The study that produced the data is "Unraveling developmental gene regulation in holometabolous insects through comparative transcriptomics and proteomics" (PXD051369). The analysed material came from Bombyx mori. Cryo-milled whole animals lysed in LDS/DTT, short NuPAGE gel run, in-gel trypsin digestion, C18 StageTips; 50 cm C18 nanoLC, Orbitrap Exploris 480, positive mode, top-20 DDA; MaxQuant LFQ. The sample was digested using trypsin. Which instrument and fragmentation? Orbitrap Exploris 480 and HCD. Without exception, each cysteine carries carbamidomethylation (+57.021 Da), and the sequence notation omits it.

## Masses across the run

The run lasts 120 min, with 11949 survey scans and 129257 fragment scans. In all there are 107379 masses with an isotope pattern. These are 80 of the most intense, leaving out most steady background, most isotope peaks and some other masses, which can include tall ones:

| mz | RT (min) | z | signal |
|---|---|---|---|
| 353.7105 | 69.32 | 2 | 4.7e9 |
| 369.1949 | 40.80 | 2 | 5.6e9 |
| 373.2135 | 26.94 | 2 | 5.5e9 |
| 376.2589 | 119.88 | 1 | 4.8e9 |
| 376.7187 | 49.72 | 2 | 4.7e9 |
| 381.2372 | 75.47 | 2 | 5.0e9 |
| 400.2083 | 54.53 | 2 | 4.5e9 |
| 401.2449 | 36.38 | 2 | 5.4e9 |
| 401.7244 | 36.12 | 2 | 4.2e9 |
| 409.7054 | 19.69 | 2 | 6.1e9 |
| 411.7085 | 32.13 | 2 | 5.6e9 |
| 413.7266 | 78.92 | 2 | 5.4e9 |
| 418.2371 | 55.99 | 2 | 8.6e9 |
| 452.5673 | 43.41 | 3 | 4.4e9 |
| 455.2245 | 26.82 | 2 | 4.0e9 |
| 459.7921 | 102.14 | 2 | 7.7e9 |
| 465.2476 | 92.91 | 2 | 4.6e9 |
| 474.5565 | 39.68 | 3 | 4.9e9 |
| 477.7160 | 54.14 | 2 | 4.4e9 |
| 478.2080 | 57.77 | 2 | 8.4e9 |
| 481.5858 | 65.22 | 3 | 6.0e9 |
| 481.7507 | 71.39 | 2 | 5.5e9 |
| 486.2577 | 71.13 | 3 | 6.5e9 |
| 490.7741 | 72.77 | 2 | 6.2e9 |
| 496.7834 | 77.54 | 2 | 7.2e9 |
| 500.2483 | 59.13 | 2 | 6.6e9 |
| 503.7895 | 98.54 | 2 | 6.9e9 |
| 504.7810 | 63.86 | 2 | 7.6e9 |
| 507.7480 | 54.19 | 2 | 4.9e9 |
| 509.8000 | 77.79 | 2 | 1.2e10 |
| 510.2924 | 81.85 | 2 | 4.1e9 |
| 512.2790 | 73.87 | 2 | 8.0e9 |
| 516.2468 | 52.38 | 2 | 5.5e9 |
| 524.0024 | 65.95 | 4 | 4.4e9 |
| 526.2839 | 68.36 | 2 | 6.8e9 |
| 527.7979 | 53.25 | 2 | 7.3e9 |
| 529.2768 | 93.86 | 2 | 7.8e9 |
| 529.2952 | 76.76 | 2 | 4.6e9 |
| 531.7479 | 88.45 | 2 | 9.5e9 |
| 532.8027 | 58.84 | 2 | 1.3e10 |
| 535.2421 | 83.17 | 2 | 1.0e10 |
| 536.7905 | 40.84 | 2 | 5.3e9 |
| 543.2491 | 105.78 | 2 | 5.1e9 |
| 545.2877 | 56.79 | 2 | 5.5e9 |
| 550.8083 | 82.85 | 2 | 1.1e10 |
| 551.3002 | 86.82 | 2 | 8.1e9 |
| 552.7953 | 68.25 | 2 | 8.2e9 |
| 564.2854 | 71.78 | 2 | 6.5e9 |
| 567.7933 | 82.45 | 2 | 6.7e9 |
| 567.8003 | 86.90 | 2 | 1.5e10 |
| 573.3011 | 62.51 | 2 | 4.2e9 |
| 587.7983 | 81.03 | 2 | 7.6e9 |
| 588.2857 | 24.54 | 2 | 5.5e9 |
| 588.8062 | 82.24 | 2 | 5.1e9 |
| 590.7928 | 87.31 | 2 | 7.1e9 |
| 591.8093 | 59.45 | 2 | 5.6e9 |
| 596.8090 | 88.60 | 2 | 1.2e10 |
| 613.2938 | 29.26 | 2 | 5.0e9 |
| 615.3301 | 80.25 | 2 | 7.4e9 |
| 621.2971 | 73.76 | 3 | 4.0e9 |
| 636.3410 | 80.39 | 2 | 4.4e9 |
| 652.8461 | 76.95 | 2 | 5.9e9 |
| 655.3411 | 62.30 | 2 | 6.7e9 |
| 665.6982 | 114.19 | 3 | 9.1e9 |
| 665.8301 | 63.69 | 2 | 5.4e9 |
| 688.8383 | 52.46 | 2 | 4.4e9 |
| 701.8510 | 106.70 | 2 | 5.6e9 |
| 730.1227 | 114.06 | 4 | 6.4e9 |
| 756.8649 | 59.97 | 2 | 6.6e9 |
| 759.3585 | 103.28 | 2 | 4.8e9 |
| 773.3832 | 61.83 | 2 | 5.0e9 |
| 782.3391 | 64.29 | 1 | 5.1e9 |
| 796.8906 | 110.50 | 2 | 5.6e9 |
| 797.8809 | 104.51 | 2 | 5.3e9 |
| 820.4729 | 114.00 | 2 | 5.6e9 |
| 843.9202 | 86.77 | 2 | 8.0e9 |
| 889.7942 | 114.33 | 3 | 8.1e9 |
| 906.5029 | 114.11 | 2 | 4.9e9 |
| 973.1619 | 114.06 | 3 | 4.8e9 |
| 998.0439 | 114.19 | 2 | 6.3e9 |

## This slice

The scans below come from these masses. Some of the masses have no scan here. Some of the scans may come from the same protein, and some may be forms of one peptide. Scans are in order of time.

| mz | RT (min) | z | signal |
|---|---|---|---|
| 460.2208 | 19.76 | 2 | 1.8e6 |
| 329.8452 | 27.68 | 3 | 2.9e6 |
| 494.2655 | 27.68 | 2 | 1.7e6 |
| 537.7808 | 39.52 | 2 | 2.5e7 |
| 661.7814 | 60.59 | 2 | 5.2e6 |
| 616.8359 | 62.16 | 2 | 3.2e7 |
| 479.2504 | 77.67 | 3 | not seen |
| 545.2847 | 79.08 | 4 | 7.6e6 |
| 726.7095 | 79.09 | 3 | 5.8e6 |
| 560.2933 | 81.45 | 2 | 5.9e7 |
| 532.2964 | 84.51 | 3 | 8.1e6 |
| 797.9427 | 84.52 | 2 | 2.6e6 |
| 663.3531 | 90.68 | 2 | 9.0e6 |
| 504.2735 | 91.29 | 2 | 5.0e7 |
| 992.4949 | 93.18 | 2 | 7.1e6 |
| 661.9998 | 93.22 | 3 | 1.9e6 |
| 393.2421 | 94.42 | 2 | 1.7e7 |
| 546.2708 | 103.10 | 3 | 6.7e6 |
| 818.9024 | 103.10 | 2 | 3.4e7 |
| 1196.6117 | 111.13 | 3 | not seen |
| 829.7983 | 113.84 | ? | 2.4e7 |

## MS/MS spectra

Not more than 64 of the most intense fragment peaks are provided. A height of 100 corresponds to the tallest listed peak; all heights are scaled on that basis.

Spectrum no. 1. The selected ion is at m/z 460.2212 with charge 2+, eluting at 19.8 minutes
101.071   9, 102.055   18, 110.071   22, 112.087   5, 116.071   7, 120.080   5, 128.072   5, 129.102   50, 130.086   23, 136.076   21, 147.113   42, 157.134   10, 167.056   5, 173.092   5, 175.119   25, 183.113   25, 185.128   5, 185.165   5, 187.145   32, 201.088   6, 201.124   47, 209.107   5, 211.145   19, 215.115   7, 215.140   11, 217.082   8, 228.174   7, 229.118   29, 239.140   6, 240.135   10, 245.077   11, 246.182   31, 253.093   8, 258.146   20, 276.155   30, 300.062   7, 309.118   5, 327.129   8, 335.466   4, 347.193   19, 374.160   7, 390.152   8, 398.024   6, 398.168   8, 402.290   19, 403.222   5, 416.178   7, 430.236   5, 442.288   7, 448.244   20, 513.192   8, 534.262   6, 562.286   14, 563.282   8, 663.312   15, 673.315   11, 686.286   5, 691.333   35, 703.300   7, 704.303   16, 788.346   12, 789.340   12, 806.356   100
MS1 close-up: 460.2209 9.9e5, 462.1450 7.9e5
Best match: LDENTAEK (confident)
From: Poxin (H9JU86)
Annotation: 147.11: y1; 276.16: y2; 347.19: y3; 448.24: y4; 562.29: y5; 691.33: y6; 806.36: y7; 229.12: b2; 129.10: y1-H2O; 130.09: y1-NH3; 258.15: y2-H2O; 430.24: y4-H2O; 673.32: y6-H2O; 788.35: y7-H2O; 789.34: y7-NH3; 201.12: a2; 173.09: internal TA; 201.09: internal AE; 217.08: internal DE-CO; 245.08: internal DE; 416.18: internal ENTA; 102.06: imm(E)

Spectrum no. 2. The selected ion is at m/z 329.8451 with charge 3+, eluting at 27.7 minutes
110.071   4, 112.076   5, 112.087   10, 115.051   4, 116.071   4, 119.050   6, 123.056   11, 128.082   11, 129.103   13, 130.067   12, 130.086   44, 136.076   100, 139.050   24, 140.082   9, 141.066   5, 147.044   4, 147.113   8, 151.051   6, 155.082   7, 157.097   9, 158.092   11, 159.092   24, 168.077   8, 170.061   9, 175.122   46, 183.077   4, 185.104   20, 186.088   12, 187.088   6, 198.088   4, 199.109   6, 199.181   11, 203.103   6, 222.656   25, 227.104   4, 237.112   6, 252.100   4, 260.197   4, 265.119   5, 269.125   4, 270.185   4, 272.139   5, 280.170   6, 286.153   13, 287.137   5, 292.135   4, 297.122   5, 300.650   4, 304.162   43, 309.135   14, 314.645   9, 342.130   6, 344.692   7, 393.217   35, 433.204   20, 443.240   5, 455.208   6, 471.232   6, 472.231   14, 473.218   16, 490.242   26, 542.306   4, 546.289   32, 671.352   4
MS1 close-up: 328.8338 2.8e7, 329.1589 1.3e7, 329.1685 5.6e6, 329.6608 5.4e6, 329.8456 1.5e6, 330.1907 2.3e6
Best match: TTPEDLRR (confident)
From: Serine/arginine-rich splicing factor 2 (692842, Q2F654)
Annotation: 175.12: y1; 222.66: y3(2+); 280.17: y4(2+); 344.69: y5(2+); 393.22: y6(2+); 203.10: b2; 158.09: y1-NH3; 542.31: y4-NH3; 671.35: y5-NH3; 112.09: imm(R-NH3)

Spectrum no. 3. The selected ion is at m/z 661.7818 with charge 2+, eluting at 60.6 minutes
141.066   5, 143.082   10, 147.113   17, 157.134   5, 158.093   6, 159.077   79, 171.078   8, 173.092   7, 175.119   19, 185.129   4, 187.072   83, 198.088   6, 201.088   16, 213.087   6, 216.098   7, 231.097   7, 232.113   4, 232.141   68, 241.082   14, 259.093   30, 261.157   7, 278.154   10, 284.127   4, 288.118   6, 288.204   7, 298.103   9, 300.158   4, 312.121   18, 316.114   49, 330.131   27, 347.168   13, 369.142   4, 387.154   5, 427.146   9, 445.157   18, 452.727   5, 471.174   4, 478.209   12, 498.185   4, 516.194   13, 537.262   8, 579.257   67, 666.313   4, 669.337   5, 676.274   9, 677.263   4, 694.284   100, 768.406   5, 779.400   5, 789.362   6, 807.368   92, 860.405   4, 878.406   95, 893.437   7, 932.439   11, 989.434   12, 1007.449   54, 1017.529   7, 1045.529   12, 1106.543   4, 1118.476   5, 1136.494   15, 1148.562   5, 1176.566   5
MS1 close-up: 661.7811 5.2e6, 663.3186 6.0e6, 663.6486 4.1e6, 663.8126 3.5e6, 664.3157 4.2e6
Best match: DAEEALDTMDGR (confident)
From: Serine/arginine-rich splicing factor 2 (692842, Q2F654)
Annotation: 175.12: y1; 232.14: y2; 347.17: y3; 478.21: y4; 579.26: y5; 694.28: y6; 807.37: y7; 878.41: y8; 1007.45: y9; 1136.49: y10; 187.07: b2; 316.11: b3; 445.16: b4; 516.19: b5; 158.09: y1-NH3; 676.27: y6-H2O; 677.26: y6-NH3; 789.36: y7-H2O; 989.43: y9-H2O; 1118.48: y10-H2O; 298.10: b3-H2O; 427.15: b4-H2O; 498.19: b5-H2O; 159.08: a2; 288.12: a3; 157.13: internal AL-CO; 173.09: internal AE-CO; 185.13: internal AL; 201.09: internal AE; 231.10: internal EE-CO; 241.08: internal EE-H2O; 259.09: internal EE; 300.16: internal ALD; 312.12: internal AEE-H2O; 330.13: internal AEE

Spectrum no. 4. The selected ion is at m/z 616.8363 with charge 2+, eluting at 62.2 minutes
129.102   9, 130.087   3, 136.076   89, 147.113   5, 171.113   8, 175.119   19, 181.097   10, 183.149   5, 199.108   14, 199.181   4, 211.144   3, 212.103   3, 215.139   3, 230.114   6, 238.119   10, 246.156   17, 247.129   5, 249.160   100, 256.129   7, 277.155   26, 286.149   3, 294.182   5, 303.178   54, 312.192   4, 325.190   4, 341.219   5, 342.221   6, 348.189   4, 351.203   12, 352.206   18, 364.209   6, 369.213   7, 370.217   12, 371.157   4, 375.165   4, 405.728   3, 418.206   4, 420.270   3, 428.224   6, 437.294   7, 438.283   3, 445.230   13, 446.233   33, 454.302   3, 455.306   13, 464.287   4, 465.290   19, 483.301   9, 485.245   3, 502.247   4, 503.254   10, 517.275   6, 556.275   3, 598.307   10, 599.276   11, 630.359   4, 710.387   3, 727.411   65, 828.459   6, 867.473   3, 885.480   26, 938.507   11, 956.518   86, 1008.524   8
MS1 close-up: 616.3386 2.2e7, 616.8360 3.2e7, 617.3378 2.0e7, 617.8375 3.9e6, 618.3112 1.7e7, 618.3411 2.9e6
Best match: YIAGTPIVDQR (confident)
From: Poxin (H9JU86)
Annotation: 175.12: y1; 303.18: y2; 418.21: y3; 517.28: y4; 630.36: y5; 727.41: y6; 364.21: y6(2+); 828.46: y7; 885.48: y8; 956.52: y9; 277.16: b2; 348.19: b3; 286.15: y2-NH3; 710.39: y6-NH3; 405.73: y7-H2O(2+); 867.47: y8-H2O; 938.51: y9-H2O; 249.16: a2; 171.11: internal TP-CO; 181.10: internal TP-H2O; 183.15: internal PI-CO; 199.11: internal TP; 211.14: internal PI; 212.10: internal AGT-H2O; 230.11: internal AGT; 238.12: internal GTP-H2O; 256.13: internal GTP; 294.18: internal TPI-H2O; 312.19: internal TPI; 369.21: internal GTPI; 136.08: imm(Y)

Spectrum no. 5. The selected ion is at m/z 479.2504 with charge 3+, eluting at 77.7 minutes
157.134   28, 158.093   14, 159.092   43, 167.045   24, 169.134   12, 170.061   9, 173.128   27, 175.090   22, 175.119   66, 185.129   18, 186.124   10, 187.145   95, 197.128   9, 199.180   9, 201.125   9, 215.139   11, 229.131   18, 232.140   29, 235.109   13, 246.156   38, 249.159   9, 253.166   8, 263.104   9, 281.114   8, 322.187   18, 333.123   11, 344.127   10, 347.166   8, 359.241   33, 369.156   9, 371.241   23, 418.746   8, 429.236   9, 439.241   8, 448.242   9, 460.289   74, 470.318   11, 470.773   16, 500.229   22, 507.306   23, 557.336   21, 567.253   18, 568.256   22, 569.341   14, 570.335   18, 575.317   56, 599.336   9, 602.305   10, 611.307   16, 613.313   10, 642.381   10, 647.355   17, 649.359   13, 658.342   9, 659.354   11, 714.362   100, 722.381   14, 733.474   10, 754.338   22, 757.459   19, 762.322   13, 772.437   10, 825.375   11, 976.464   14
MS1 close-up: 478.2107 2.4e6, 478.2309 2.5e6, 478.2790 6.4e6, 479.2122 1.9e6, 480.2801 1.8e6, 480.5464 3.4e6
Best match: TIRPMDFDTIAR (confident)
From: Pyruvate dehydrogenase E1 component subunit beta (733134, A0A8R2GB13)
Annotation: 175.12: y1; 246.16: y2; 359.24: y3; 460.29: y4; 575.32: y5; 722.38: y6; 611.31: y10(2+); 215.14: b2; 371.24: b3; 186.12: b3(2+); 599.34: b5; 714.36: b6; 976.46: b8; 158.09: y1-NH3; 229.13: y2-NH3; 602.31: y10-H2O(2+); 197.13: b2-H2O; 187.15: a2; 157.13: internal IA-CO; 185.13: internal IA; 235.11: internal DF-CO; 263.10: internal DF; 344.13: internal PMD; 500.23: internal RPMD

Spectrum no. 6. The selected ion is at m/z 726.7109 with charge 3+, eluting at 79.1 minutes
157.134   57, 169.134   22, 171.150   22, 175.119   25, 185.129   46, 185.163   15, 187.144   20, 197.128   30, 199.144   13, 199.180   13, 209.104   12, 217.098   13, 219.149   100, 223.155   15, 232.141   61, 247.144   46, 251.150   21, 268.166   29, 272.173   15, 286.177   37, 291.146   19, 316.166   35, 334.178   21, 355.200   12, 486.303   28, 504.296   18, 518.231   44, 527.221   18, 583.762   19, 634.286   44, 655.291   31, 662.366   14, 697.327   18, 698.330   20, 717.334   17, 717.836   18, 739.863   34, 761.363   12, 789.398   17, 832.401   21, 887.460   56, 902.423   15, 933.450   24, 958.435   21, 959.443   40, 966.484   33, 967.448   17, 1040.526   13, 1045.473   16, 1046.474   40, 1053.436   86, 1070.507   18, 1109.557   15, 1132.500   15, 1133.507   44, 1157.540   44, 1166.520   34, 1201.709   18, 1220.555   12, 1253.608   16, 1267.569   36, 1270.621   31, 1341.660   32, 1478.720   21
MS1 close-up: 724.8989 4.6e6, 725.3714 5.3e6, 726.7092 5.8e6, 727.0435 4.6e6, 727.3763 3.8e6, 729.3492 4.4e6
Best match: VFSAPVVHAISHTACDITPR (confident)
From: Yellow-f (A0A0S1NHV8)
Annotation: 175.12: y1; 272.17: y2; 486.30: y4; 761.36: y6; 832.40: y7; 933.45: y8; 1070.51: y9; 1157.54: y10; 1270.62: y11; 1341.66: y12; 1478.72: y13; 739.86: y13(2+); 887.46: y16(2+); 966.48: y18(2+); 247.14: b2; 334.18: b3; 789.40: b15(2+); 1253.61: y11-NH3; 316.17: b3-H2O; 219.15: a2; 268.17: internal APV; 355.20: internal SAPV; 504.30: internal PVVHA

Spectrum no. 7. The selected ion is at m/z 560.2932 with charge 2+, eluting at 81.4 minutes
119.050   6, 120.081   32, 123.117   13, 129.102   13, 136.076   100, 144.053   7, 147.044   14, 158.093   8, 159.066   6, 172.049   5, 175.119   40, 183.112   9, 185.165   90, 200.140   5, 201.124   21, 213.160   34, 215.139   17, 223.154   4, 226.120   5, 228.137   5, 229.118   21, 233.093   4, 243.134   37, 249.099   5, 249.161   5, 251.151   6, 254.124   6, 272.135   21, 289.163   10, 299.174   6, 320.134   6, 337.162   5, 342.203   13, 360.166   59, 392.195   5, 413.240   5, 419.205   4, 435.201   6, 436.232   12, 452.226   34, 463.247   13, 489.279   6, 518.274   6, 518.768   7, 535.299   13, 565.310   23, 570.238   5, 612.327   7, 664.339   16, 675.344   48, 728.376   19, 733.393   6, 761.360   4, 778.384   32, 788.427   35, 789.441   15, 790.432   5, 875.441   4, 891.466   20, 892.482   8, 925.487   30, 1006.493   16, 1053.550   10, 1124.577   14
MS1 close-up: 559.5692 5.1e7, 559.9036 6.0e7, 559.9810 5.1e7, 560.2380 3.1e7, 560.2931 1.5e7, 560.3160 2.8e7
Best match: LDLNEVNFR (confident)
From: Yellow-f (A0A0S1NHV8)
Annotation: 175.12: y1; 436.23: y3; 535.30: y4; 664.34: y5; 778.38: y6; 891.47: y7; 1006.49: y8; 229.12: b2; 342.20: b3; 158.09: y1-NH3; 419.21: y3-NH3; 518.27: y4-NH3; 761.36: y6-NH3; 201.12: a2; 120.08: imm(F)

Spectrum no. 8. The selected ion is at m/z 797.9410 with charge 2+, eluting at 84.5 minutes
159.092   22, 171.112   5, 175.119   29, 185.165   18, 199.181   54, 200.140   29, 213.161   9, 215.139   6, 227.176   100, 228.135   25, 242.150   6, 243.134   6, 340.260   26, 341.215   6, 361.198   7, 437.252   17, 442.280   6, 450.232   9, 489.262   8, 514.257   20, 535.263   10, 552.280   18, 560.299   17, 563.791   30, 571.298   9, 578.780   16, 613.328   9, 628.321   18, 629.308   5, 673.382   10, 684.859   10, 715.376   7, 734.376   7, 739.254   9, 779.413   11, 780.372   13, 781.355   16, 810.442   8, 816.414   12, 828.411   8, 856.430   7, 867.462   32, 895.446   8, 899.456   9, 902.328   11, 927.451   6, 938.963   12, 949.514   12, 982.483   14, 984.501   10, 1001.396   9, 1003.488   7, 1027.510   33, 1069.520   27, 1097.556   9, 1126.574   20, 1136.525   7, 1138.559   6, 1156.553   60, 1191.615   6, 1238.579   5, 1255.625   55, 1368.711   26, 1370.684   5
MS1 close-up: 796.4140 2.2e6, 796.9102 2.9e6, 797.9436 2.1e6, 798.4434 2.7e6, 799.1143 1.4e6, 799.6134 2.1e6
Best match: ILIVSSDGHLAQWR (confident)
From: Poxin (H9JU86)
Annotation: 175.12: y1; 361.20: y2; 489.26: y3; 560.30: y4; 673.38: y5; 810.44: y6; 867.46: y7; 982.48: y8; 1069.52: y9; 535.26: y9(2+); 1156.55: y10; 578.78: y10(2+); 1255.63: y11; 628.32: y11(2+); 1368.71: y12; 684.86: y12(2+); 227.18: b2; 340.26: b3; 1138.56: y10-H2O; 1238.58: y11-NH3; 199.18: a2; 185.17: internal IV-CO; 213.16: internal IV; 159.09: imm(W)

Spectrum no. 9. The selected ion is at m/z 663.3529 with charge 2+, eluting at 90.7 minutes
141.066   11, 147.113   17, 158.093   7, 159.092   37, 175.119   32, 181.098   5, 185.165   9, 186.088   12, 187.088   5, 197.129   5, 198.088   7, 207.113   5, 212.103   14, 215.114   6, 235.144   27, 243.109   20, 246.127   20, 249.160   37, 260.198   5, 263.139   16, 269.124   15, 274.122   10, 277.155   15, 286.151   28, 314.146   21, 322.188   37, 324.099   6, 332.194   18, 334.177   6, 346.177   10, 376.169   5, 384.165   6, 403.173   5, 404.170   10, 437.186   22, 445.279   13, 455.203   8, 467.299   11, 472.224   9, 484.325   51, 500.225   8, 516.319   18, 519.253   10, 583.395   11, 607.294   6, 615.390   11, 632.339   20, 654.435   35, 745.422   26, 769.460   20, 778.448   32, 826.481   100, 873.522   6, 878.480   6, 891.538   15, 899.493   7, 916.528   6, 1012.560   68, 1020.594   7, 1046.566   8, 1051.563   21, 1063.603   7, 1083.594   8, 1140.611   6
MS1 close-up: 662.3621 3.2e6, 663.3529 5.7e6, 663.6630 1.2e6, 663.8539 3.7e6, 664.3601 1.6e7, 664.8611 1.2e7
Best match: GGAGAWGDAVPVLR (confident)
From: Poxin (H9JU86)
Annotation: 175.12: y1; 484.33: y4; 583.40: y5; 654.44: y6; 769.46: y7; 826.48: y8; 1012.56: y9; 1083.59: y10; 1140.61: y11; 186.09: b3; 243.11: b4; 314.15: b5; 500.23: b6; 467.30: y4-NH3; 158.09: a3; 215.11: a4; 286.15: a5; 197.13: internal VP; 159.09: imm(W)

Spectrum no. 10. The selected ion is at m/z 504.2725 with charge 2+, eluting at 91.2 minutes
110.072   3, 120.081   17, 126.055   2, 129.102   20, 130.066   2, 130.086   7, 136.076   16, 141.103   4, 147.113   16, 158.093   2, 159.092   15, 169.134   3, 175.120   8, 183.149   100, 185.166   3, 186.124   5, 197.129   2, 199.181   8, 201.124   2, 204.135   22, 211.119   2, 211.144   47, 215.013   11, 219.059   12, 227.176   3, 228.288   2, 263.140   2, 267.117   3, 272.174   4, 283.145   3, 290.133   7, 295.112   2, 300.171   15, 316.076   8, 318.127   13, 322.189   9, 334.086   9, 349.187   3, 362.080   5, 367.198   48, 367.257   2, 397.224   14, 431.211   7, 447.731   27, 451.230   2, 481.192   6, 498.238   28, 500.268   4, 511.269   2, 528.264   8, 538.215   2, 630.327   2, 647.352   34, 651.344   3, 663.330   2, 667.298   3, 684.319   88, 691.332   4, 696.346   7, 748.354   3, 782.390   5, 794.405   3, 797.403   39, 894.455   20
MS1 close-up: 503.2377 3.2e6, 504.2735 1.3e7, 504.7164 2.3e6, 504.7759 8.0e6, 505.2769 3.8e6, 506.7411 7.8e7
Best match: LPIWMYGK (confident)
From: Yellow-f (A0A0S1NHV8)
Annotation: 147.11: y1; 204.14: y2; 367.20: y3; 498.24: y4; 684.32: y5; 797.40: y6; 894.46: y7; 447.73: y7(2+); 211.14: b2; 129.10: y1-H2O; 130.09: y1-NH3; 186.12: y2-H2O; 349.19: y3-H2O; 667.30: y5-NH3; 183.15: a2; 267.12: internal MY-CO; 272.17: internal IW-CO; 290.13: internal WM-CO; 295.11: internal MY; 300.17: internal IW; 318.13: internal WM; 397.22: internal PIW; 431.21: internal IWM; 481.19: internal WMY; 528.26: internal PIWM; 538.22: internal WMYG; 691.33: internal PIWMY; 748.35: internal PIWMYG; 136.08: imm(Y); 159.09: imm(W)

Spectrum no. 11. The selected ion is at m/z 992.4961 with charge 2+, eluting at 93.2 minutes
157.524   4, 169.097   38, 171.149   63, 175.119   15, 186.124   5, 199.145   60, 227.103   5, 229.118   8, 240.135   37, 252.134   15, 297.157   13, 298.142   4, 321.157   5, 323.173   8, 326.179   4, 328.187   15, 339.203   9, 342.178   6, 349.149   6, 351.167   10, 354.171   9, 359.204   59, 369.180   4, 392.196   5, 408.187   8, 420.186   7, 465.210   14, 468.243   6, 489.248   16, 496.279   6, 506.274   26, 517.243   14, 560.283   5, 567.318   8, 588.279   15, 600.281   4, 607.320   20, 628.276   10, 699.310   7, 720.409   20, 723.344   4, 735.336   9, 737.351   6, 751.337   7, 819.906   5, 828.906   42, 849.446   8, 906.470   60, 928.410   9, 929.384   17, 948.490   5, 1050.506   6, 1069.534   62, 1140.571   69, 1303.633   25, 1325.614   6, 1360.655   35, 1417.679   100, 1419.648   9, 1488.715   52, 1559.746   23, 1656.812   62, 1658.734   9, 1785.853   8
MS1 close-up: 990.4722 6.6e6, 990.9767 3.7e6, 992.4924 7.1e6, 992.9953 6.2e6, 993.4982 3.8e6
Best match: VVEPAAGGYAYGELTFPSR (confident)
From: Poxin (H9JU86)
Annotation: 175.12: y1; 359.20: y3; 506.27: y4; 607.32: y5; 720.41: y6; 849.45: y7; 906.47: y8; 1069.53: y9; 1140.57: y10; 1303.63: y11; 1360.66: y12; 1417.68: y13; 1488.72: y14; 1559.75: y15; 1656.81: y16; 828.91: y16(2+); 1785.85: y17; 199.15: b2; 328.19: b3; 496.28: b5; 567.32: b6; 342.18: y3-NH3; 489.25: y4-NH3; 819.91: y16-H2O(2+); 171.15: a2; 169.10: internal PA; 227.10: internal EP; 229.12: internal VE; 240.14: internal PAA; 297.16: internal PAAG; 298.14: internal EPA; 349.15: internal AGGY; 369.18: internal EPAA; 517.24: internal PAAGGY

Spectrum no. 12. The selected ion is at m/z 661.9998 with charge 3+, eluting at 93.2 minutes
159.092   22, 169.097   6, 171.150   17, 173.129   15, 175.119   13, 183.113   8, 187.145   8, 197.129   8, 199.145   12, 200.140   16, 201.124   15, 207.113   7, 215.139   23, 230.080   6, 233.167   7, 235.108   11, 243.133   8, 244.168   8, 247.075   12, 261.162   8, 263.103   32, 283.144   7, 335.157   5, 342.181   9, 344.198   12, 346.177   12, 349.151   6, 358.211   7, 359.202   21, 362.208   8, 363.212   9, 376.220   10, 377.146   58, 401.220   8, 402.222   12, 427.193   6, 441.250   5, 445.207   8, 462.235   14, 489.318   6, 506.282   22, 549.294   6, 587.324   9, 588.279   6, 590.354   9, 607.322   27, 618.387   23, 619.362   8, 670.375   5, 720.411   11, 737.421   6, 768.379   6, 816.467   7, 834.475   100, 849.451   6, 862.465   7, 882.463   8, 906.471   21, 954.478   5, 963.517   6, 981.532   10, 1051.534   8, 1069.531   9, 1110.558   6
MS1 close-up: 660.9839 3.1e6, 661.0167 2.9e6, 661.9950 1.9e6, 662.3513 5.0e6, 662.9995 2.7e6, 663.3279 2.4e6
Same neutral mass as scan 11, at another charge and at about the same time. The peaks in common include scan 11's b2, y1, y3, y5, y6, y7, y8 and y9.
Best match: VVEPAAGGYAYGELTFPSR (confident)
From: Poxin (H9JU86)
Annotation: 175.12: y1; 359.20: y3; 607.32: y5; 720.41: y6; 849.45: y7; 906.47: y8; 1069.53: y9; 199.15: b2; 342.18: y3-NH3; 1051.53: y9-H2O; 171.15: a2; 344.20: internal LTF-H2O; 346.18: internal TFP; 349.15: internal AGGY; 362.21: internal LTF

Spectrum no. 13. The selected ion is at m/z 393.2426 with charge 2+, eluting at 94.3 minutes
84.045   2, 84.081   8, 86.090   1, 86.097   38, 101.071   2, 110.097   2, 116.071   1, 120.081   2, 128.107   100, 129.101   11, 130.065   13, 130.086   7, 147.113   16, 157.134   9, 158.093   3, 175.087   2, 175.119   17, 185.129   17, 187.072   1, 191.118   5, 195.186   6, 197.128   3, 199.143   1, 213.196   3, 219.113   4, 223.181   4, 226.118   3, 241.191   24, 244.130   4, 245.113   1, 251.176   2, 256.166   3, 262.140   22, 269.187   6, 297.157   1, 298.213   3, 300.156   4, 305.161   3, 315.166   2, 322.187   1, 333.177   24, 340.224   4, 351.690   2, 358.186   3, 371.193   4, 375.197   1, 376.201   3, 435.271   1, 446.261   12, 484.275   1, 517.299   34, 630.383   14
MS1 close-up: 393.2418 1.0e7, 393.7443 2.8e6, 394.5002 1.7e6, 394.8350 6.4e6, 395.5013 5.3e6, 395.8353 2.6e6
Best match: not identified

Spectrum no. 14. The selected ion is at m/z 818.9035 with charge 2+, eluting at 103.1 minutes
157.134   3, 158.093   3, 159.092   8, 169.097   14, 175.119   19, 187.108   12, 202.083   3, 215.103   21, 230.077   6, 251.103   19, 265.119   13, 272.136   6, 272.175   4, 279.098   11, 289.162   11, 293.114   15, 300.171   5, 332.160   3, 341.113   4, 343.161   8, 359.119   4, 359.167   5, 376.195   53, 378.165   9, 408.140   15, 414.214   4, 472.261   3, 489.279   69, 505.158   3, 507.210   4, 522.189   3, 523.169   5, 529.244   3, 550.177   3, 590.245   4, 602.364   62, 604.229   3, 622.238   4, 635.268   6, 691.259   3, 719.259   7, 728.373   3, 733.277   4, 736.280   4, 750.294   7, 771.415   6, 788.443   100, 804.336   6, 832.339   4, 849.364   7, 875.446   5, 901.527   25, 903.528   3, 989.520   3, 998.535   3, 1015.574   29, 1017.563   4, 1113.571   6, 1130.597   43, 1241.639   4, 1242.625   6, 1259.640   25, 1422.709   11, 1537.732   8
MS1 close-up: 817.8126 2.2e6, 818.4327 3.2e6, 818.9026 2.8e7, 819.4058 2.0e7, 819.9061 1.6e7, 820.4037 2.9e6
Best match: VDYEDNLWILSNR (confident)
From: Yellow-f (A0A0S1NHV8)
Annotation: 175.12: y1; 289.16: y2; 376.20: y3; 489.28: y4; 602.36: y5; 788.44: y6; 901.53: y7; 1015.57: y8; 1130.60: y9; 1259.64: y10; 1422.71: y11; 1537.73: y12; 215.10: b2; 378.17: b3; 507.21: b4; 622.24: b5; 736.28: b6; 849.36: b7; 158.09: y1-NH3; 272.14: y2-NH3; 359.17: y3-NH3; 771.42: y6-NH3; 998.54: y8-NH3; 1113.57: y9-NH3; 1241.64: y10-H2O; 1242.63: y10-NH3; 604.23: b5-H2O; 719.26: b6-NH3; 832.34: b7-NH3; 187.11: a2; 202.08: internal SN; 230.08: internal DN; 251.10: internal DY-CO; 265.12: internal YE-CO; 272.18: internal LW-CO; 279.10: internal DY; 293.11: internal YE; 300.17: internal LW; 343.16: internal DNL; 359.12: internal EDN; 408.14: internal DYE; 414.21: internal NLW; 523.17: internal DYED; 529.24: internal DNLW; 159.09: imm(W)

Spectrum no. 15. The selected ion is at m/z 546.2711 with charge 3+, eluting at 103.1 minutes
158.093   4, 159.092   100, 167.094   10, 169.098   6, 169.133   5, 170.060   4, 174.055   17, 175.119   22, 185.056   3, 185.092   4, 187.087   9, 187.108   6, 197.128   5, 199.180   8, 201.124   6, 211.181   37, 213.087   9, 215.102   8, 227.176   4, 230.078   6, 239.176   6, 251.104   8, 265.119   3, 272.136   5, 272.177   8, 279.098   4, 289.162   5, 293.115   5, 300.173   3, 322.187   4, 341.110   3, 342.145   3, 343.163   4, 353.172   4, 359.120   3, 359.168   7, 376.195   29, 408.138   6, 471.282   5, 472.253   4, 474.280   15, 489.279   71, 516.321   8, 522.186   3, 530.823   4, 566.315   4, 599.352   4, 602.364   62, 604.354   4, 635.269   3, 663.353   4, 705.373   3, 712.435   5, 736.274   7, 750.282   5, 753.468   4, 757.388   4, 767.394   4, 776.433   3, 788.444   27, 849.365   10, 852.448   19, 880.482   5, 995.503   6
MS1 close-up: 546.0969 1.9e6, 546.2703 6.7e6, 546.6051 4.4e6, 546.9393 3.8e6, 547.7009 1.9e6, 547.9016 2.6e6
The same neutral mass as scan 14, at another charge and at about the same time. The peaks in common include scan 14's b6, b7, y1, y2, y3, y4, y5 and y6.
Best match: VDYEDNLWILSNR (confident)
From: Yellow-f (A0A0S1NHV8)
Annotation: 175.12: y1; 289.16: y2; 376.20: y3; 489.28: y4; 602.36: y5; 788.44: y6; 215.10: b2; 736.27: b6; 849.37: b7; 158.09: y1-NH3; 272.14: y2-NH3; 359.17: y3-NH3; 472.25: y4-NH3; 187.11: a2; 199.18: internal IL-CO; 201.12: internal LS; 227.18: internal IL; 230.08: internal DN; 251.10: internal DY-CO; 265.12: internal YE-CO; 272.18: internal LW-CO; 279.10: internal DY; 293.12: internal YE; 300.17: internal LW; 341.11: internal EDN-H2O; 343.16: internal DNL; 359.12: internal EDN; 408.14: internal DYE; 522.19: internal YEDN; 159.09: imm(W)

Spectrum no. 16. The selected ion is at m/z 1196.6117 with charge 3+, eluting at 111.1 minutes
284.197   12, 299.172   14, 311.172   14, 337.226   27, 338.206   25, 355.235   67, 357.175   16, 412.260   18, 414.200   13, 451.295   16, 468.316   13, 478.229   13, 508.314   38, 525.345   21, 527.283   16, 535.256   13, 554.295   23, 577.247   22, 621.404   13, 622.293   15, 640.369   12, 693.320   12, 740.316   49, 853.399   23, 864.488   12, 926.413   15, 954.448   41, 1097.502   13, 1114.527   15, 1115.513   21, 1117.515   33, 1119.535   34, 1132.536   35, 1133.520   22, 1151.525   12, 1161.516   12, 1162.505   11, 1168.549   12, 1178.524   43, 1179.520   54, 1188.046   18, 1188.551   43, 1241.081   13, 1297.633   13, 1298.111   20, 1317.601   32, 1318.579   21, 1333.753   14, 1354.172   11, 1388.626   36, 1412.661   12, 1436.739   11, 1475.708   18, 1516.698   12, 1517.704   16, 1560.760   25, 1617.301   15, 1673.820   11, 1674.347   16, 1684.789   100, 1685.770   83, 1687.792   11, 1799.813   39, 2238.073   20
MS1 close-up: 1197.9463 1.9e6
Best match: QILLGIQDLLNEPNVKDPAQAEAYTIYCQNR (confident)
From: Ubiquitin-conjugating enzyme E2 isoform 1 (732943, Q1HQ12)
Annotation: 577.25: y4; 740.32: y5; 853.40: y6; 954.45: y7; 1117.52: y8; 1188.55: y9; 1317.60: y10; 1388.63: y11; 1516.70: y12; 1684.79: y14; 1799.81: y15; 2238.07: y19; 1119.54: y19(2+); 1241.08: y21(2+); 1297.63: y22(2+); 1354.17: y23(2+); 1475.71: y25(2+); 1560.76: y27(2+); 1617.30: y28(2+); 1673.82: y29(2+); 355.24: b3; 468.32: b4; 525.35: b5; 337.23: b3-H2O; 338.21: b3-NH3; 451.30: b4-NH3; 508.31: b5-NH3; 621.40: b6-NH3; 864.49: b8-NH3; 1333.75: b12-NH3; 284.20: internal LLG; 299.17: internal GIQ; 311.17: internal PNV; 357.18: internal IQD; 412.26: internal LGIQ; 414.20: internal GIQD; 554.30: internal PNVKD; 1517.70: y12 M+1

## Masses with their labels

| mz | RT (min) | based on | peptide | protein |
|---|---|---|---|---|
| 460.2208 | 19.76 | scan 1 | LDENTAEK | Poxin (H9JU86) |
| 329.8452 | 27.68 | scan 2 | TTPEDLRR | Serine/arginine-rich splicing factor 2 (Q2F654) |
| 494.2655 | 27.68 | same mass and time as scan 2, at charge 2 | TTPEDLRR | Serine/arginine-rich splicing factor 2 (Q2F654) |
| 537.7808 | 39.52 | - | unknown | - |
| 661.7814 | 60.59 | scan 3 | DAEEALDTMDGR | Serine/arginine-rich splicing factor 2 (Q2F654) |
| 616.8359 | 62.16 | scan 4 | YIAGTPIVDQR | Poxin (H9JU86) |
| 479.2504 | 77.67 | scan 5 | TIRPMDFDTIAR | Pyruvate dehydrogenase E1 component subunit beta (A0A8R2GB13) |
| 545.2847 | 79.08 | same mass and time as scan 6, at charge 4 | VFSAPVVHAISHTACDITPR | Yellow-f (A0A0S1NHV8) |
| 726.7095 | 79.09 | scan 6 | VFSAPVVHAISHTACDITPR | Yellow-f (A0A0S1NHV8) |
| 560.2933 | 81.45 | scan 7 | LDLNEVNFR | Yellow-f (A0A0S1NHV8) |
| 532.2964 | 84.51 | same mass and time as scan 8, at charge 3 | ILIVSSDGHLAQWR | Poxin (H9JU86) |
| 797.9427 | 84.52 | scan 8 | ILIVSSDGHLAQWR | Poxin (H9JU86) |
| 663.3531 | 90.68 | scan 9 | GGAGAWGDAVPVLR | Poxin (H9JU86) |
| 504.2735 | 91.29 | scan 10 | LPIWMYGK | Yellow-f (A0A0S1NHV8) |
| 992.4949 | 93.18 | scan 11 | VVEPAAGGYAYGELTFPSR | Poxin (H9JU86) |
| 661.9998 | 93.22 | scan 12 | VVEPAAGGYAYGELTFPSR | Poxin (H9JU86) |
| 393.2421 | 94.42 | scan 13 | unknown | - |
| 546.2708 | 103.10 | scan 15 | VDYEDNLWILSNR | Yellow-f (A0A0S1NHV8) |
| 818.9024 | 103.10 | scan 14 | VDYEDNLWILSNR | Yellow-f (A0A0S1NHV8) |
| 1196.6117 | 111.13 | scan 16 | QILLGIQDLLNEPNVKDPAQAEAYTIYCQNR | Ubiquitin-conjugating enzyme E2 isoform 1 (Q1HQ12) |
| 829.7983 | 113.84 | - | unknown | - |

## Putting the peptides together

- Scans 1, 4, 8, 9, 11 and 12: 5 peptides of Poxin (H9JU86). These scans cover residues 96-103, 112-125, 136-146, 181-199 and 211-224 of its 255 residues.
- Scans 2 and 3: 2 peptides of Serine/arginine-rich splicing factor 2 (692842, Q2F654). These scans cover residues 25-32 and 67-78 of its 154 residues.
- Scans 6, 7, 10, 14 and 15: 4 peptides of Yellow-f (A0A0S1NHV8). These scans cover residues 359-408 of its 456 residues.